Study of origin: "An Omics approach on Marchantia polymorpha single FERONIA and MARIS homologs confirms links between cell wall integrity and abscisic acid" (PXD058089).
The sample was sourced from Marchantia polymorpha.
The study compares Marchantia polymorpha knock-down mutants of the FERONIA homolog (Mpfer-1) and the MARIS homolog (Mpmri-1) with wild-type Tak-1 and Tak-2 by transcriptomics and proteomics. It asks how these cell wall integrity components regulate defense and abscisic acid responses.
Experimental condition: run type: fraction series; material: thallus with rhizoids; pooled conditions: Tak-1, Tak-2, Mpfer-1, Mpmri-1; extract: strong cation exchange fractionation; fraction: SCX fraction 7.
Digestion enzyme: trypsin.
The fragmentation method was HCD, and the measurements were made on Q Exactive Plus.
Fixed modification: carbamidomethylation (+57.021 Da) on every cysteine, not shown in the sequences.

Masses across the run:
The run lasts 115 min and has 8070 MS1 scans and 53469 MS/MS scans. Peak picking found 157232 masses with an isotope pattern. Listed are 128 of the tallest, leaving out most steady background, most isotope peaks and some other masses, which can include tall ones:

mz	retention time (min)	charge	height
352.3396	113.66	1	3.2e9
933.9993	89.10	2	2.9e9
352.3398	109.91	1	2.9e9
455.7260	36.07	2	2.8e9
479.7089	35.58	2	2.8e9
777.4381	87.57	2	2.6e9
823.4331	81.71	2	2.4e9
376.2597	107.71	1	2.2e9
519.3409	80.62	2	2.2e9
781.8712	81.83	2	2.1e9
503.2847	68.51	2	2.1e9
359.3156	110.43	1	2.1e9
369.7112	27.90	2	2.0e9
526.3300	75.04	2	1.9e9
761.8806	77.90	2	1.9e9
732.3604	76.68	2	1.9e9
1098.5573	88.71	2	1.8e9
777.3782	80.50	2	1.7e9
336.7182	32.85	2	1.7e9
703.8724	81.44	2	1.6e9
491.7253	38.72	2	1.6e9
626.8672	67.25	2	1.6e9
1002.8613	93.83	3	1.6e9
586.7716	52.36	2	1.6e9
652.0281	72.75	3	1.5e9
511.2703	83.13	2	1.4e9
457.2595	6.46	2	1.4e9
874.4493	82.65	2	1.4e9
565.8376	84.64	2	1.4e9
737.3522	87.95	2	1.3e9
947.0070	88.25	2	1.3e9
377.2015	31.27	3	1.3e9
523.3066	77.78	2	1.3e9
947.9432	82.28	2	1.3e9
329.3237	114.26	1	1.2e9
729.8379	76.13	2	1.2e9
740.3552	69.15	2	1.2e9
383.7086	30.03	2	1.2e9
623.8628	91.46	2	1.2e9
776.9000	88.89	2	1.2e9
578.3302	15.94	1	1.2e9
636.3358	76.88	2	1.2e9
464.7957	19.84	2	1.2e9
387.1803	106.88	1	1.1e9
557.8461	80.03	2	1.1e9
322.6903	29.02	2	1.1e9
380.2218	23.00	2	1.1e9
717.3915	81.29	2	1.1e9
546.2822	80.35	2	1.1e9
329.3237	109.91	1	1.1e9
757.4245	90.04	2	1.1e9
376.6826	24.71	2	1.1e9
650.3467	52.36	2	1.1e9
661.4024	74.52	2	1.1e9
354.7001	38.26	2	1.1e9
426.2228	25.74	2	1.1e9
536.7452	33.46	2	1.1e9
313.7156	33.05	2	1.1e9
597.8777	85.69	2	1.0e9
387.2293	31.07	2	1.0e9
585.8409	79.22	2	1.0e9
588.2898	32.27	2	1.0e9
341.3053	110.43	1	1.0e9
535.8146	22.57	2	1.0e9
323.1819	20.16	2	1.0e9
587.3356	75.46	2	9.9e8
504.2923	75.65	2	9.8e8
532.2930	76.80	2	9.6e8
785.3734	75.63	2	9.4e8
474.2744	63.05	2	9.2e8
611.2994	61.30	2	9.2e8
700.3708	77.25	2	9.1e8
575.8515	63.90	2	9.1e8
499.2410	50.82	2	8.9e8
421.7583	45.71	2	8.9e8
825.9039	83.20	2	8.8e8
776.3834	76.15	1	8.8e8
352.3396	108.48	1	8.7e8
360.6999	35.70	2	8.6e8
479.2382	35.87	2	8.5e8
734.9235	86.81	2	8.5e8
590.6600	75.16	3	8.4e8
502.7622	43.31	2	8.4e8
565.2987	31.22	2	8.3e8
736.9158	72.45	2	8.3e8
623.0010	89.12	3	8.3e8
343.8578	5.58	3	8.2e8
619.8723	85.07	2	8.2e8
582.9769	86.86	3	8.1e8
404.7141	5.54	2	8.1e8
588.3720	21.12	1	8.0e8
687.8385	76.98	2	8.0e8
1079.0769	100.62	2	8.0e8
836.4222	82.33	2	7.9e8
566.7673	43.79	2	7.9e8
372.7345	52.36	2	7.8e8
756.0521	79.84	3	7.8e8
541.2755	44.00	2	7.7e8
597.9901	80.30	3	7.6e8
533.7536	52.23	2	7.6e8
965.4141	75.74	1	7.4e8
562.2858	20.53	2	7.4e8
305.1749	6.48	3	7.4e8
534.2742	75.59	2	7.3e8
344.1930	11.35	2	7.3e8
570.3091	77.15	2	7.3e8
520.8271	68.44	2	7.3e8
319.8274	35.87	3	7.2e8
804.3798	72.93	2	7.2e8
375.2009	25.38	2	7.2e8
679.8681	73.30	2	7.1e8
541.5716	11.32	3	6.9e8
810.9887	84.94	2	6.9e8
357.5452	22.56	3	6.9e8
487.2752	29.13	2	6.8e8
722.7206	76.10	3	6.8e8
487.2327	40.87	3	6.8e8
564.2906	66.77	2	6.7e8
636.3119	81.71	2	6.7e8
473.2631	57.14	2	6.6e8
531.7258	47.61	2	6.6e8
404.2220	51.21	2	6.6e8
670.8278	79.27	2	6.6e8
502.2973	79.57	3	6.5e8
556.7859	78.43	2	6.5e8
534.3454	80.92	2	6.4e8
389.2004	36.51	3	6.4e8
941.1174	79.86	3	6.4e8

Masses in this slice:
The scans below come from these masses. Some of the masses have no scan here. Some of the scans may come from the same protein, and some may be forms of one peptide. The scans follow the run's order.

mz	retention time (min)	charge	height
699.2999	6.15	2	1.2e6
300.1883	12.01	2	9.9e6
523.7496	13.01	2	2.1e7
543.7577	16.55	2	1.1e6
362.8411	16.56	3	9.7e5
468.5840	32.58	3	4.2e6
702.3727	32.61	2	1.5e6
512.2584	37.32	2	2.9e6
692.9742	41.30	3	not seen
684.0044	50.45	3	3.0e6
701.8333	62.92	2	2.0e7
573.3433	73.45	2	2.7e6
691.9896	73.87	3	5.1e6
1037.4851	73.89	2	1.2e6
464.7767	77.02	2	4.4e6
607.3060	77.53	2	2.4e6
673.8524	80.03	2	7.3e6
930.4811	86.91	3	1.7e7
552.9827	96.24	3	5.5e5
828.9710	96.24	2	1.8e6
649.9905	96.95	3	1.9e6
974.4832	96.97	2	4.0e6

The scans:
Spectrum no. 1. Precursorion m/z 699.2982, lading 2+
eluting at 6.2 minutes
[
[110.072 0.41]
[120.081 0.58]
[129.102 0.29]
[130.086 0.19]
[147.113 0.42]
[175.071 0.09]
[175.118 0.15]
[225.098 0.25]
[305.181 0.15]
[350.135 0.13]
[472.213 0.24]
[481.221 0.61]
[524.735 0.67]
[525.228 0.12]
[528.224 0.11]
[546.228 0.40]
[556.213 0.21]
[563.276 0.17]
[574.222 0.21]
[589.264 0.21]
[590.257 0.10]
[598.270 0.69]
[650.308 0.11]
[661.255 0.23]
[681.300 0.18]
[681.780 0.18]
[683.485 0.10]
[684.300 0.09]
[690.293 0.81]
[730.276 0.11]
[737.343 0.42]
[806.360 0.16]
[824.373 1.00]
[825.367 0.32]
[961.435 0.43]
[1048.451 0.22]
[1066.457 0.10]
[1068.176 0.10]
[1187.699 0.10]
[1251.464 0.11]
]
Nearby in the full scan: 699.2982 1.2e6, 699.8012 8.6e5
First choice: SDFSHSSSSGNGTK
Chance of being right: 99%
Fragment annotation: y1 +K = 147.113, y3 +GT = 305.181, y6 +SGN = 563.276, y7 +S = 650.308, y8 +S = 737.343, y9 +S = 824.373, y10 +H = 961.435, y10++ = 481.221, y11 +S = 1048.451, y11++ = 524.735, y12++ +F = 598.270, b3 +SDF = 350.135, b5 +SH = 574.222, b6 +S = 661.255, y1-H2O = 129.102, y1-NH3 = 130.086, y9-H2O = 806.360, y10-H2O++ = 472.213, y12-H2O++ = 589.264, b5-H2O = 556.213, b7-H2O = 730.276, a2 = 175.071, a5 = 546.228, precursor-H2O++ = 690.293, int(SH) = 225.098, immonium H = 110.072, immonium F = 120.081

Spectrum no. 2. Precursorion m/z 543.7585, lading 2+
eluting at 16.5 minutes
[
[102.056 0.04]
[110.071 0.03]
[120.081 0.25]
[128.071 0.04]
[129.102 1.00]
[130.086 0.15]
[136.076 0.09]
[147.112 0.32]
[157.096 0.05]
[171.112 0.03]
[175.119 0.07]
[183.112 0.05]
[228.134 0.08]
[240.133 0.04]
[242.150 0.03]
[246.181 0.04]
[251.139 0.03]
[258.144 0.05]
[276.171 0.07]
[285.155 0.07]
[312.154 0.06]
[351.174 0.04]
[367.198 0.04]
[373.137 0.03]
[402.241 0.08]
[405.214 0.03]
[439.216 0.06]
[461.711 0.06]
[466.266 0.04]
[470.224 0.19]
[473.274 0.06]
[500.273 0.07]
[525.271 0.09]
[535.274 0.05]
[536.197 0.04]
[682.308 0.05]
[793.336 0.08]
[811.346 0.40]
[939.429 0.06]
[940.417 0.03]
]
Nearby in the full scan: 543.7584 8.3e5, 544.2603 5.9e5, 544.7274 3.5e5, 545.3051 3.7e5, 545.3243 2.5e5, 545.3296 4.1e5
First choice: FKENEYEK
Chance of being right: 99%
Fragment annotation: y1 +K = 147.112, y3 +YE = 439.216, y5 +NE = 682.308, y6 +E = 811.346, y7 +K = 939.429, y7++ = 470.224, b2 +FK = 276.171, b3 +E = 405.214, b7 = 940.417, y1-H2O = 129.102, y1-NH3 = 130.086, y2-H2O = 258.144, y7-NH3++ = 461.711, int(ENE) = 373.137, int(ENEY) = 536.197, immonium E = 102.056, immonium F = 120.081, immonium Y = 136.076

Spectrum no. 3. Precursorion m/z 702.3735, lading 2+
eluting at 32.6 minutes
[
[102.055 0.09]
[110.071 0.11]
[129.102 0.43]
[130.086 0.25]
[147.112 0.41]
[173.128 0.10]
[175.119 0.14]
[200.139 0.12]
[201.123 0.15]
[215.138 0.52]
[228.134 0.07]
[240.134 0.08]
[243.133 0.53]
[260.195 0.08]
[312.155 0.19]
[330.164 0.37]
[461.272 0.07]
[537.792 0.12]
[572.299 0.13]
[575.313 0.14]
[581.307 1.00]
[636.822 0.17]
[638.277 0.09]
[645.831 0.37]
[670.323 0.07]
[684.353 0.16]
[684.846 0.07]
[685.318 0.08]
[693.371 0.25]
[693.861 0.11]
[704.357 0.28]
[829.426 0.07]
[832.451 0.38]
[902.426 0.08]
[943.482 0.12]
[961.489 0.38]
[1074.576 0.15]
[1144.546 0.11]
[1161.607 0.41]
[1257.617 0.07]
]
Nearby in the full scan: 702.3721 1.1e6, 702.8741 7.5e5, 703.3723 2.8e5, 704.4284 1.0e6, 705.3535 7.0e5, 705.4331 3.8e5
First choice: LESLEKENSNLK
Chance of being right: 99%
Fragment annotation: y1 +K = 147.112, y2 +L = 260.195, y4 +SN = 461.272, y5 +N = 575.313, y6 +E = 704.357, y7 +K = 832.451, y8 +E = 961.489, y9 +L = 1074.576, y9++ = 537.792, y10 +S = 1161.607, y10++ = 581.307, y11++ +E = 645.831, b2 +LE = 243.133, b3 +S = 330.164, b7 = 829.426, b10 +NSN = 1144.546, b11 +L = 1257.617, y1-H2O = 129.102, y1-NH3 = 130.086, y11-H2O++ = 636.822, b3-H2O = 312.155, a2 = 215.138, precursor-H2O++ = 693.371, precursor-NH3++ = 693.861, int(SL-CO) = 173.128, int(NL-CO) = 200.139, int(SL) = 201.123, int(NL) = 228.134, immonium E = 102.055

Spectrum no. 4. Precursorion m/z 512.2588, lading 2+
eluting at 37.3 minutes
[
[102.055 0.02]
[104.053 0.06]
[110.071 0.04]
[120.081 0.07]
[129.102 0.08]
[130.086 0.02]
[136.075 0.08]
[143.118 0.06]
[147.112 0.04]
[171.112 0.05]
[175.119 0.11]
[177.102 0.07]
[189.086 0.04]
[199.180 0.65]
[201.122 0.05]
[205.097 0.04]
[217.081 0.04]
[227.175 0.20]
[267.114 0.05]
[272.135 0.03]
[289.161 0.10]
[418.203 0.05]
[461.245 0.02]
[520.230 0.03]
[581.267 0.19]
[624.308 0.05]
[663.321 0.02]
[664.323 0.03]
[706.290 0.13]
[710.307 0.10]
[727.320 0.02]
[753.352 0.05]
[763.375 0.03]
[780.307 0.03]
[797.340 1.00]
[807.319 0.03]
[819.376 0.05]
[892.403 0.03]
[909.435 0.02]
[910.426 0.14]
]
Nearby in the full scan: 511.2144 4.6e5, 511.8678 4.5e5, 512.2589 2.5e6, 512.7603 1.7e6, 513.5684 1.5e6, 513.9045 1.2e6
First choice: LLSEYENR
Chance of being right: 99%
Fragment annotation: y1 +R = 175.119, y2 +N = 289.161, y3 +E = 418.203, y4 +Y = 581.267, y5 +E = 710.307, y6 +S = 797.340, y7 +L = 910.426, b2 +LL = 227.175, y2-NH3 = 272.135, y6-NH3 = 780.307, a2 = 199.180, int(SE-CO) = 189.086, int(LS) = 201.122, int(SE) = 217.081, immonium E = 102.055, immonium Y = 136.075

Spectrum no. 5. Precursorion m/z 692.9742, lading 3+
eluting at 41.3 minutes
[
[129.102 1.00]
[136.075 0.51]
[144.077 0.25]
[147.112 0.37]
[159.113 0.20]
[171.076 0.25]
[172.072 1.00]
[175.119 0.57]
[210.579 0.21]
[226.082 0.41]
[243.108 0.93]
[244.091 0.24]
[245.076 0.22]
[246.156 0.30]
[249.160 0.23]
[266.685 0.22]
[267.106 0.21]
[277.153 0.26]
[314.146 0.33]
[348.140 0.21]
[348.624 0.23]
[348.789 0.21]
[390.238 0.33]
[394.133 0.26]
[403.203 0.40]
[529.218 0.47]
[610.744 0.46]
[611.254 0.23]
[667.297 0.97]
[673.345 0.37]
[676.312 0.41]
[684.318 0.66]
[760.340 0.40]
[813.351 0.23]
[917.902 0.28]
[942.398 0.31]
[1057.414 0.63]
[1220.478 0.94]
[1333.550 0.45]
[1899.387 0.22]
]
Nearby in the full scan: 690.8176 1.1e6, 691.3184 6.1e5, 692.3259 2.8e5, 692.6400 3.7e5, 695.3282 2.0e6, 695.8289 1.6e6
First choice: NGAANESVLYDEEGSHNGGR isolated at M+1
Chance of being right: 98%
Fragment annotation: y1 +R = 175.119, y4 +NGG = 403.203, y7 +GSH = 684.318, y8 +E = 813.351, y9 +E = 942.398, y10 +D = 1057.414, y10++ = 529.218, y11 +Y = 1220.478, y11++ = 610.744, y12++ +L = 667.297, y14++ +SV = 760.340, b2 +NG = 172.072, b3 +A = 243.108, b4 +A = 314.146, b3-NH3 = 226.082, a2 = 144.077, int(NE) = 244.091, int(DE) = 245.076, int(LY-CO) = 249.160, int(LY) = 277.153, immonium Y = 136.075

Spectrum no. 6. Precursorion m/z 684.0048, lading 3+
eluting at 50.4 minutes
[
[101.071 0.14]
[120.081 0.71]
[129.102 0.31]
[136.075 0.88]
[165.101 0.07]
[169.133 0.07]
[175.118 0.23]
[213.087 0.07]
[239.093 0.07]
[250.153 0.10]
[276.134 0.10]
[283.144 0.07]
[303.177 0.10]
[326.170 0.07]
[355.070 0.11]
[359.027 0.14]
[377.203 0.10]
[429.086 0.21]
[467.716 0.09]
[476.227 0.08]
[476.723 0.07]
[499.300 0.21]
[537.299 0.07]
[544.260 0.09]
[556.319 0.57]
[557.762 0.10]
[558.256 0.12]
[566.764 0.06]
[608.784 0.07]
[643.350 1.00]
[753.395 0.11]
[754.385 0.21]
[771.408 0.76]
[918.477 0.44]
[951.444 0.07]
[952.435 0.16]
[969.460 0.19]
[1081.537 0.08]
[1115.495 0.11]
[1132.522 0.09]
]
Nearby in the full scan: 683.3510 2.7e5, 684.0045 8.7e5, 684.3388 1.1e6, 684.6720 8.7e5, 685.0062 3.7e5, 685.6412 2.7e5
First choice: QTKPVEDGNYFQSGPVQR
Chance of being right: 90%
Fragment annotation: y1 +R = 175.118, y2 +Q = 303.177, y4 +PV = 499.300, y4++ = 250.153, y5 +G = 556.319, y6 +S = 643.350, y7 +Q = 771.408, y8 +F = 918.477, y9 +Y = 1081.537, b9 = 969.460, b10 +Y = 1132.522, b10++ = 566.764, y7-H2O = 753.395, y7-NH3 = 754.385, y7-H2O++ = 377.203, b2-NH3 = 213.087, b5-NH3 = 537.299, b9-H2O = 951.444, b9-NH3 = 952.435, b9-H2O++ = 476.227, b9-NH3++ = 476.723, b10-NH3 = 1115.495, b10-H2O++ = 557.762, b10-NH3++ = 558.256, a1 = 101.071, int(FQ) = 276.134, int(PVE) = 326.170, immonium F = 120.081, immonium Y = 136.075

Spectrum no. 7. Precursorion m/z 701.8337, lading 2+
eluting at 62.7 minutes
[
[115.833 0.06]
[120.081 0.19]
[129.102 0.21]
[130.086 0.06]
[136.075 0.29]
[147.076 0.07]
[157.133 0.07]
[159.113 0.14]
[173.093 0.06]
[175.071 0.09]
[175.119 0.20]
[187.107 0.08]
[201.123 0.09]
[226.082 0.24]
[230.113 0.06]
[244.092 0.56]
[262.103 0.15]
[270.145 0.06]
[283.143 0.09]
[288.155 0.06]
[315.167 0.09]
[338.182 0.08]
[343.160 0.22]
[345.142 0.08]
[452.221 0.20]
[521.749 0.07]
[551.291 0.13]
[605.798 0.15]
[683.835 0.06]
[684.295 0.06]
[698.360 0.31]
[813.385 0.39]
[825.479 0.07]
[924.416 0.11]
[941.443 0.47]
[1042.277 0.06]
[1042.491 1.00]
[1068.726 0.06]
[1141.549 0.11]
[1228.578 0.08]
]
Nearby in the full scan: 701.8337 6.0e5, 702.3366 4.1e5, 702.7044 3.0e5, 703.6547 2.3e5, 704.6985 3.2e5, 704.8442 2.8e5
First choice: SSSVTQDFVNYR
Chance of being right: 99%
Fragment annotation: y1 +R = 175.119, y2 +Y = 338.182, y3 +N = 452.221, y4 +V = 551.291, y5 +F = 698.360, y6 +D = 813.385, y7 +Q = 941.443, y8 +T = 1042.491, y8++ = 521.749, y9 +V = 1141.549, b2 +SS = 175.071, b3 +S = 262.103, y7-NH3 = 924.416, y10-H2O++ = 605.798, b3-H2O = 244.092, b4-H2O = 343.160, a2 = 147.076, int(SV-CO) = 159.113, int(SV) = 187.107, int(VT) = 201.123, int(TQ) = 230.113, int(SVT-H2O) = 270.145, int(SVT) = 288.155, int(TQD) = 345.142, immonium F = 120.081, immonium Y = 136.075

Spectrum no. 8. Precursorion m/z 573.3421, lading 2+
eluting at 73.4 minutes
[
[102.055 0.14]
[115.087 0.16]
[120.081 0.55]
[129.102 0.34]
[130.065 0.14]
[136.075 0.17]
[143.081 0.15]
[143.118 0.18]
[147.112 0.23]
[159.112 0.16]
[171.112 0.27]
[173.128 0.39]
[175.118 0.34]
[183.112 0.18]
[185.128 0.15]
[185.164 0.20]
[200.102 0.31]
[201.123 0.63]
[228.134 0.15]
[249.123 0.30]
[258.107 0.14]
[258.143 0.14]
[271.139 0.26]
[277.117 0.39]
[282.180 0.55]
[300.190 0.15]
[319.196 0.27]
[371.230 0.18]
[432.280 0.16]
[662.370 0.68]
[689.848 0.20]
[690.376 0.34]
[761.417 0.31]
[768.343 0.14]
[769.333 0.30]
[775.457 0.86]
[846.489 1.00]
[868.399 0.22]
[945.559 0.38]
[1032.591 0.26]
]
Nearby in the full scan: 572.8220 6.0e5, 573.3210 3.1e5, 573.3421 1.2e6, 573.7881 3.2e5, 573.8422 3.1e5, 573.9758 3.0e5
First choice: LSVAITEITAK
Chance of being right: 99%
Fragment annotation: y1 +K = 147.112, y3 +TA = 319.196, y4 +I = 432.280, y6 +TE = 662.370, y7 +I = 775.457, y8 +A = 846.489, y9 +V = 945.559, y10 +S = 1032.591, b2 +LS = 201.123, b3 +V = 300.190, b4 +A = 371.230, y1-H2O = 129.102, b2-H2O = 183.112, b3-H2O = 282.180, a2 = 173.128, int(VA-CO) = 143.118, int(VA) = 171.112, int(AI) = 185.128, int(SVA) = 258.143, immonium E = 102.055

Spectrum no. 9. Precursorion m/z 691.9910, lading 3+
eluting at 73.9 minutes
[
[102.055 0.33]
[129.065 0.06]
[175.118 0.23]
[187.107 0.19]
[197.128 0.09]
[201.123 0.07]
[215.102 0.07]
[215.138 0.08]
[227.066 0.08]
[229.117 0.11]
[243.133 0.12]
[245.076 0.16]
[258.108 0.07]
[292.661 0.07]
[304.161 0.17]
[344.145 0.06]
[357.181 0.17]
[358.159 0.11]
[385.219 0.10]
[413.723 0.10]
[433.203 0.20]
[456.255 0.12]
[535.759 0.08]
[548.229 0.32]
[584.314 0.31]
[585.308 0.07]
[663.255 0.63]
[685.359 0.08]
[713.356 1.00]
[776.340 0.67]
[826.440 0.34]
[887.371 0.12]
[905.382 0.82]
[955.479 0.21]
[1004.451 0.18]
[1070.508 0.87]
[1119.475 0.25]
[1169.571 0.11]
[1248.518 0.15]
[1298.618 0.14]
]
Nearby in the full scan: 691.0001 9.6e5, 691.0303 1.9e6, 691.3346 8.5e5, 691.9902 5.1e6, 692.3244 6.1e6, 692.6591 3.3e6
First choice: RLDAQELEDVELDDEER
Chance of being right: 99%
Fragment annotation: y1 +R = 175.118, y2 +E = 304.161, y3 +E = 433.203, y4 +D = 548.229, y5 +D = 663.255, y6 +L = 776.340, y7 +E = 905.382, y8 +V = 1004.451, y9 +D = 1119.475, y10 +E = 1248.518, b3 +RLD = 385.219, b4 +A = 456.255, b5 +Q = 584.314, b5++ = 292.661, b6 +E = 713.356, b6++ = 357.181, b7 +L = 826.440, b7++ = 413.723, b8 +E = 955.479, b9 +D = 1070.508, b9++ = 535.759, b10 +V = 1169.571, b11 +E = 1298.618, y7-H2O = 887.371, a6 = 685.359, int(DV-CO) = 187.107, int(LD-CO) = 201.123, int(DV) = 215.102, int(EL-CO) = 215.138, int(ED-H2O) = 227.066, int(LD) = 229.117, int(EL) = 243.133, int(ED) = 245.076, int(QE) = 258.108, int(EDV) = 344.145, int(LED) = 358.159, immonium E = 102.055

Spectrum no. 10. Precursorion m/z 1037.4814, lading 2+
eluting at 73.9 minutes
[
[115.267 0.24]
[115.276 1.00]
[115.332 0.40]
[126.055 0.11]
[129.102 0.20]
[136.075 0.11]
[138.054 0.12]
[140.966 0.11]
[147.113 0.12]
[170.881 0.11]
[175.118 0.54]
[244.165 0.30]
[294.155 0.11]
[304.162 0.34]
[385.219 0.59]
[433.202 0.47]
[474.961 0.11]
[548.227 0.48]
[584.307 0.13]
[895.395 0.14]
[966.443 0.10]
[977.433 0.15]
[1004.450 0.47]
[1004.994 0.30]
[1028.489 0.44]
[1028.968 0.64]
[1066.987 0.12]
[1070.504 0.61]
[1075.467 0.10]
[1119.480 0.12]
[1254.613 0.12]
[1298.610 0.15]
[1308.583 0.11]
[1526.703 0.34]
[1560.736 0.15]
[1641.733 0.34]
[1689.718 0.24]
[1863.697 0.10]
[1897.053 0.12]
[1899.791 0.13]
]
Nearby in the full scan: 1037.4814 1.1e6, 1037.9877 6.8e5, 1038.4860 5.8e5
Same neutral mass as scan 9, in a different charge state and at about the same time. Recurring here: scan 9's b9, b11, y1, y2, y3, y4, y8 and y9.
First choice: RLDAQELEDVELDDEER
Chance of being right: 99%
Fragment annotation: y1 +R = 175.118, y2 +E = 304.162, y3 +E = 433.202, y4 +D = 548.227, y8 = 1004.450, y9 +D = 1119.480, y14 = 1689.718, b3 +RLD = 385.219, b5 +AQ = 584.307, b9 = 1070.504, b11 +VE = 1298.610, b13 +LD = 1526.703, b14 +D = 1641.733, precursor-H2O++ = 1028.489, precursor-NH3++ = 1028.968

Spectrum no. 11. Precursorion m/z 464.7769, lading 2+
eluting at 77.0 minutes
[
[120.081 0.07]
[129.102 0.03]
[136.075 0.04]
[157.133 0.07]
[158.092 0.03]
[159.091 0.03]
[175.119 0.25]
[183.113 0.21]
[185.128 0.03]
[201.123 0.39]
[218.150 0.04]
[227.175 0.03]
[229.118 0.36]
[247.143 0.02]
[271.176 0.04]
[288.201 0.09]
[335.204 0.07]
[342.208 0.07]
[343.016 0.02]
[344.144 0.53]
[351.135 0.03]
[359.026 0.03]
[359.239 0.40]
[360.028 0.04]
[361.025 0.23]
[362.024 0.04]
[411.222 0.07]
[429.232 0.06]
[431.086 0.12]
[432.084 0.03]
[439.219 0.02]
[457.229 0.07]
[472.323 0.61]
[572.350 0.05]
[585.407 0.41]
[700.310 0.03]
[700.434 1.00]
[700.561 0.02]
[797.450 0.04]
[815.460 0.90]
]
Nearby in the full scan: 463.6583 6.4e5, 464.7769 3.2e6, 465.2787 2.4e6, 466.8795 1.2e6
First choice: LDDLLALR
Chance of being right: 99%
Fragment annotation: y1 +R = 175.119, y2 +L = 288.201, y3 +A = 359.239, y4 +L = 472.323, y5 +L = 585.407, y6 +D = 700.434, y7 +D = 815.460, b2 +LD = 229.118, b3 +D = 344.144, b4 +L = 457.229, y1-NH3 = 158.092, y2-NH3 = 271.176, y7-H2O = 797.450, b4-H2O = 439.219, a2 = 201.123, a4 = 429.232, int(LA-CO) = 157.133, int(LA) = 185.128, int(LL) = 227.175

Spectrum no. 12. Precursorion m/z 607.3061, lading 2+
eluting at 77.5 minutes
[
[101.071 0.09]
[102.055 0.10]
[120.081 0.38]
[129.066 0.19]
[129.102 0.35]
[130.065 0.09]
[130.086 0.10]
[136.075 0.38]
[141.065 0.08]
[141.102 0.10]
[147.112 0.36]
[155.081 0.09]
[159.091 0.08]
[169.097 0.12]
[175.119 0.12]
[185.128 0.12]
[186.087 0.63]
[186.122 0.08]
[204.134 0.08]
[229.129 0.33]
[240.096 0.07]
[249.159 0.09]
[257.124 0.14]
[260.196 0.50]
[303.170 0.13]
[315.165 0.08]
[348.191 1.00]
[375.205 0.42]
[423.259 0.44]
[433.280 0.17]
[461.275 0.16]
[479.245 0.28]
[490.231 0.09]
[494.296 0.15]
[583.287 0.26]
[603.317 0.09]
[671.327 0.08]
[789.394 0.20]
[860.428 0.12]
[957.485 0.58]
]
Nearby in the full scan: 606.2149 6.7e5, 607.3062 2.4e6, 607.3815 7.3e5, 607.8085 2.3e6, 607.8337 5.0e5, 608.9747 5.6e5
First choice: AGGAPAWLDPMK
Chance of being right: 99%
Fragment annotation: y1 +K = 147.112, y3 +PM = 375.205, y4 +D = 490.231, y5 +L = 603.317, y6 +W = 789.394, y7 +A = 860.428, y8 +P = 957.485, y8++ = 479.245, b2 +AG = 129.066, b3 +G = 186.087, b4 +A = 257.124, y1-H2O = 129.102, y1-NH3 = 130.086, a2 = 101.071, a4 = 229.129, int(PAWLD) = 583.287, immonium W = 159.091

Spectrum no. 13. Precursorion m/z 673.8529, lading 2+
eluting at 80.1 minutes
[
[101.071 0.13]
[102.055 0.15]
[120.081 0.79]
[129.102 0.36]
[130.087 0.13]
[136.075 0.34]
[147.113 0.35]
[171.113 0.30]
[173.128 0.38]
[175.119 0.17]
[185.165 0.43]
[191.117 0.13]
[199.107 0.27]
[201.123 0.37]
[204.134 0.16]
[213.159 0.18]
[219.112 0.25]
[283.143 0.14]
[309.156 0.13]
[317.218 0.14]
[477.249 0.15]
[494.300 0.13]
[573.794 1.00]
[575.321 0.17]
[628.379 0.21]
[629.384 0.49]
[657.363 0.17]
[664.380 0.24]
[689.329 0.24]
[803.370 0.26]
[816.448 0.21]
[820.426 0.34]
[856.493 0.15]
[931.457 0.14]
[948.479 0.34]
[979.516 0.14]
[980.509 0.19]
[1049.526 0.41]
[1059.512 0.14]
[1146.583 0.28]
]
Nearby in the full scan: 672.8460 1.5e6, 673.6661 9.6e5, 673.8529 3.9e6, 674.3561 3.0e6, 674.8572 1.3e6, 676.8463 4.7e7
First choice: LSPTQYYFSLK
Chance of being right: 99%
Fragment annotation: y1 +K = 147.113, y4 +FSL = 494.300, y5 +Y = 657.363, y6 +Y = 820.426, y7 +Q = 948.479, y8 +T = 1049.526, y9 +P = 1146.583, y9++ = 573.794, b2 +LS = 201.123, y1-H2O = 129.102, y1-NH3 = 130.087, y7-NH3 = 931.457, a2 = 173.128, int(PT-CO) = 171.113, int(PT) = 199.107, immonium Q = 101.071, immonium F = 120.081, immonium Y = 136.075

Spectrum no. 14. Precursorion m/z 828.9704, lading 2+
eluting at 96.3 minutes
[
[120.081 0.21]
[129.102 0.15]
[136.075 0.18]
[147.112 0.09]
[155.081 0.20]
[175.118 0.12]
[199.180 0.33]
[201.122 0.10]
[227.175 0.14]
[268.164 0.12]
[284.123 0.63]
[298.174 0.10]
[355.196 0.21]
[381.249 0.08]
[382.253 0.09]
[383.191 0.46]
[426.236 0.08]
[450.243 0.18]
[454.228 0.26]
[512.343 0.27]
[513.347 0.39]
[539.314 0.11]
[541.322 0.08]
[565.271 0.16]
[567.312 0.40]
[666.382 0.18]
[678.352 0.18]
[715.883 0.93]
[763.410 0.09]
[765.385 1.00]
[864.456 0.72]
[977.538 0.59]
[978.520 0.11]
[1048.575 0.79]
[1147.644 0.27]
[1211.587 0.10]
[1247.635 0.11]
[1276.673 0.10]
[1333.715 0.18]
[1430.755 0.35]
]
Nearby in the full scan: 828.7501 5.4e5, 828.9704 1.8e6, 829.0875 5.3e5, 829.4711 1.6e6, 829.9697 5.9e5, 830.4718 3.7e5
First choice: LLPGEVALVSLDAFGR
Chance of being right: 99%
Fragment annotation: y1 +R = 175.118, y4 +AFG = 450.243, y5 +D = 565.271, y6 +L = 678.352, y7 +S = 765.385, y8 +V = 864.456, y9 +L = 977.538, y10 +A = 1048.575, y11 +V = 1147.644, y12 +E = 1276.673, y13 +G = 1333.715, y14 +P = 1430.755, y14++ = 715.883, b2 +LL = 227.175, b4 +PG = 381.249, a2 = 199.180, int(PG) = 155.081, int(SL) = 201.122, int(LPG) = 268.164, int(PGE) = 284.123, int(PGEV) = 383.191, int(PGEVA) = 454.228, int(PGEVAL) = 567.312, immonium F = 120.081

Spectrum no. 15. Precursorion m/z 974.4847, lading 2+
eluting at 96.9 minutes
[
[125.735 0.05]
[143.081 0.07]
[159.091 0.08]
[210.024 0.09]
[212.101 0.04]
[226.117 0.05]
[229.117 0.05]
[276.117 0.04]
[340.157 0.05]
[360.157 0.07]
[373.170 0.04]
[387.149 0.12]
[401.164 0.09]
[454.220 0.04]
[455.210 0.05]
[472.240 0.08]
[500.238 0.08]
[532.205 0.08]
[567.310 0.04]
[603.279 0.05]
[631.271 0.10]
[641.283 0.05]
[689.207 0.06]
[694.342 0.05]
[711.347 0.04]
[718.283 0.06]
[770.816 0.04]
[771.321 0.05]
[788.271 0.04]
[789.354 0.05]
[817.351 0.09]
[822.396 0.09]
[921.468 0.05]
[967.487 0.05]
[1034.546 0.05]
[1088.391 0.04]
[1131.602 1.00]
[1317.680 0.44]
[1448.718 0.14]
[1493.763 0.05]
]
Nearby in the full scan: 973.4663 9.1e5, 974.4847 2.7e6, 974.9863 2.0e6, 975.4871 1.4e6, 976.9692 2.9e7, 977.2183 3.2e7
First choice: VGDDLMWPLVQEMSTVK
Chance of being right: 99%
Fragment annotation: y6 = 694.342, y7 +Q = 822.396, y8 +V = 921.468, y9 +L = 1034.546, y10 +P = 1131.602, y11 +W = 1317.680, y12 +M = 1448.718, b4 = 387.149, b5 +L = 500.238, b6 +M = 631.271, b7 +W = 817.351, a5 = 472.240, a6 = 603.279, a7 = 789.354, int(DL) = 229.117, int(DLM) = 360.157, int(GDDL) = 401.164, int(PLVQE) = 567.310, immonium W = 159.091

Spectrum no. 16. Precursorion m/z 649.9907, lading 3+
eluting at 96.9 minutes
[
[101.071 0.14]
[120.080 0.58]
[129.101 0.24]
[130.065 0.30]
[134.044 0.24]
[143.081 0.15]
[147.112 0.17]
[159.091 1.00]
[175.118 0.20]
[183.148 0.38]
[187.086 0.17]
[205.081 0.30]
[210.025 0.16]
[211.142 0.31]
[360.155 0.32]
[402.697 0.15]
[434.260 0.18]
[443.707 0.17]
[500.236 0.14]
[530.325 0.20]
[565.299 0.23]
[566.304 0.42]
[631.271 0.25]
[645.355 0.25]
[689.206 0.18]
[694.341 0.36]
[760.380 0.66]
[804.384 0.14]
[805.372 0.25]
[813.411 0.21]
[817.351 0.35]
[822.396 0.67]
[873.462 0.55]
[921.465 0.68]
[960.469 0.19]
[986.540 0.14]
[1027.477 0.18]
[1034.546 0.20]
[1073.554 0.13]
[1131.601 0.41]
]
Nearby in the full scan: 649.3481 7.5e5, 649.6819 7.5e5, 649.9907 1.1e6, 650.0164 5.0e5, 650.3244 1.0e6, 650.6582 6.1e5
The same neutral mass as scan 15, at another charge and at about the same time. Recurring here: that scan's b5, b6, b7, y6, y7, y8, y9 and y10.
First choice: VGDDLMWPLVQEMSTVK
Chance of being right: 99%
Fragment annotation: y1 +K = 147.112, y4 +STV = 434.260, y5 +M = 565.299, y6 +E = 694.341, y7 +Q = 822.396, y8 +V = 921.465, y9 +L = 1034.546, y10 +P = 1131.601, y10++ = 566.304, b5 = 500.236, b6 +M = 631.271, b7 +W = 817.351, b9 +PL = 1027.477, y7-H2O = 804.384, y7-NH3 = 805.372, y7-H2O++ = 402.697, a2 = 129.101, int(PL-CO) = 183.148, int(PL) = 211.142, int(DLM) = 360.155, immonium Q = 101.071, immonium W = 159.091
Likely also present: DKPIPFDFLLDDELIR [z=3] - y1 = 175.118, y4 = 530.325, y5 = 645.355, y6 = 760.380, b7 = 813.411, y7 = 873.462, y8 = 986.540, b9 = 1073.554

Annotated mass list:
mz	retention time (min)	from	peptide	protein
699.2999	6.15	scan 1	SDFSHSSSSGNGTK	Filament-like plant protein (A0A2R6XWI6)
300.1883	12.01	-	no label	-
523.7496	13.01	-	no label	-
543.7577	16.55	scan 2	FKENEYEK	Beta-catenin-like protein 1 N-terminal domain-containing protein (A0A176W914)
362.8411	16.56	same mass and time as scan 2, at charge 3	FKENEYEK	Beta-catenin-like protein 1 N-terminal domain-containing protein (A0A176W914)
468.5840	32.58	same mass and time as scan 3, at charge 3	LESLEKENSNLK	Filament-like plant protein (A0A2R6XWI6)
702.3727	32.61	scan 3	LESLEKENSNLK	Filament-like plant protein (A0A2R6XWI6)
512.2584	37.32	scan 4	LLSEYENR	MYND-type domain-containing protein (A0A176WQ33)
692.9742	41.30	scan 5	NGAANESVLYDEEGSHNGGR isolated at M+1	Filament-like plant protein (A0A2R6XWI6)
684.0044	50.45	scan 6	QTKPVEDGNYFQSGPVQR	Uncharacterized protein (A0A176W499)
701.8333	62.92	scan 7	SSSVTQDFVNYR	Senescence domain-containing protein (A0A176VEW2)
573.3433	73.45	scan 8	LSVAITEITAK	Filament-like plant protein (A0A2R6XWI6)
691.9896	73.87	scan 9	RLDAQELEDVELDDEER	Beta-catenin-like protein 1 N-terminal domain-containing protein (A0A176W914)
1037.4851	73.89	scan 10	RLDAQELEDVELDDEER	Beta-catenin-like protein 1 N-terminal domain-containing protein (A0A176W914)
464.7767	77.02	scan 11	LDDLLALR	Uncharacterized protein (A0A176W499)
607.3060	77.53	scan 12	AGGAPAWLDPMK	MYND-type domain-containing protein (A0A176WQ33)
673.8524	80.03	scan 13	LSPTQYYFSLK	Senescence domain-containing protein (A0A176VEW2)
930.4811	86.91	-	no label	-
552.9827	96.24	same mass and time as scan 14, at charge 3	LLPGEVALVSLDAFGR	Senescence domain-containing protein (A0A176VEW2)
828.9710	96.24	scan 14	LLPGEVALVSLDAFGR	Senescence domain-containing protein (A0A176VEW2)
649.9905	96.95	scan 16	VGDDLMWPLVQEMSTVK	Senescence domain-containing protein (A0A176VEW2)
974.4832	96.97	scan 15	VGDDLMWPLVQEMSTVK	Senescence domain-containing protein (A0A176VEW2)

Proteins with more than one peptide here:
- Scans 1, 3, 5 and 8: 4 peptides of Filament-like plant protein (MARPO_0001s0427, A0A2R6XWI6). These scans cover residues 76-86, 235-246, 599-618 and 1164-1177 of its 1203 residues.
- Scans 2, 9 and 10: 2 peptides of Beta-catenin-like protein 1 N-terminal domain-containing protein (AXG93_2255s1250, A0A176W914). These scans cover residues 419-426 and 447-463 of its 545 residues.
- Scans 4 and 12: 2 peptides of MYND-type domain-containing protein (AXG93_1550s1150, A0A176WQ33). These scans cover residues 93-104 and 313-320 of its 450 residues.
- Scans 6 and 11: 2 peptides of Uncharacterized protein (AXG93_59s1200, A0A176W499). These scans cover residues 435-460 of its 934 residues.
- Scans 7, 13, 14, 15 and 16: 4 peptides of Senescence domain-containing protein (AXG93_2062s1380, A0A176VEW2). These scans cover residues 158-185, 415-430 and 446-457 of its 519 residues.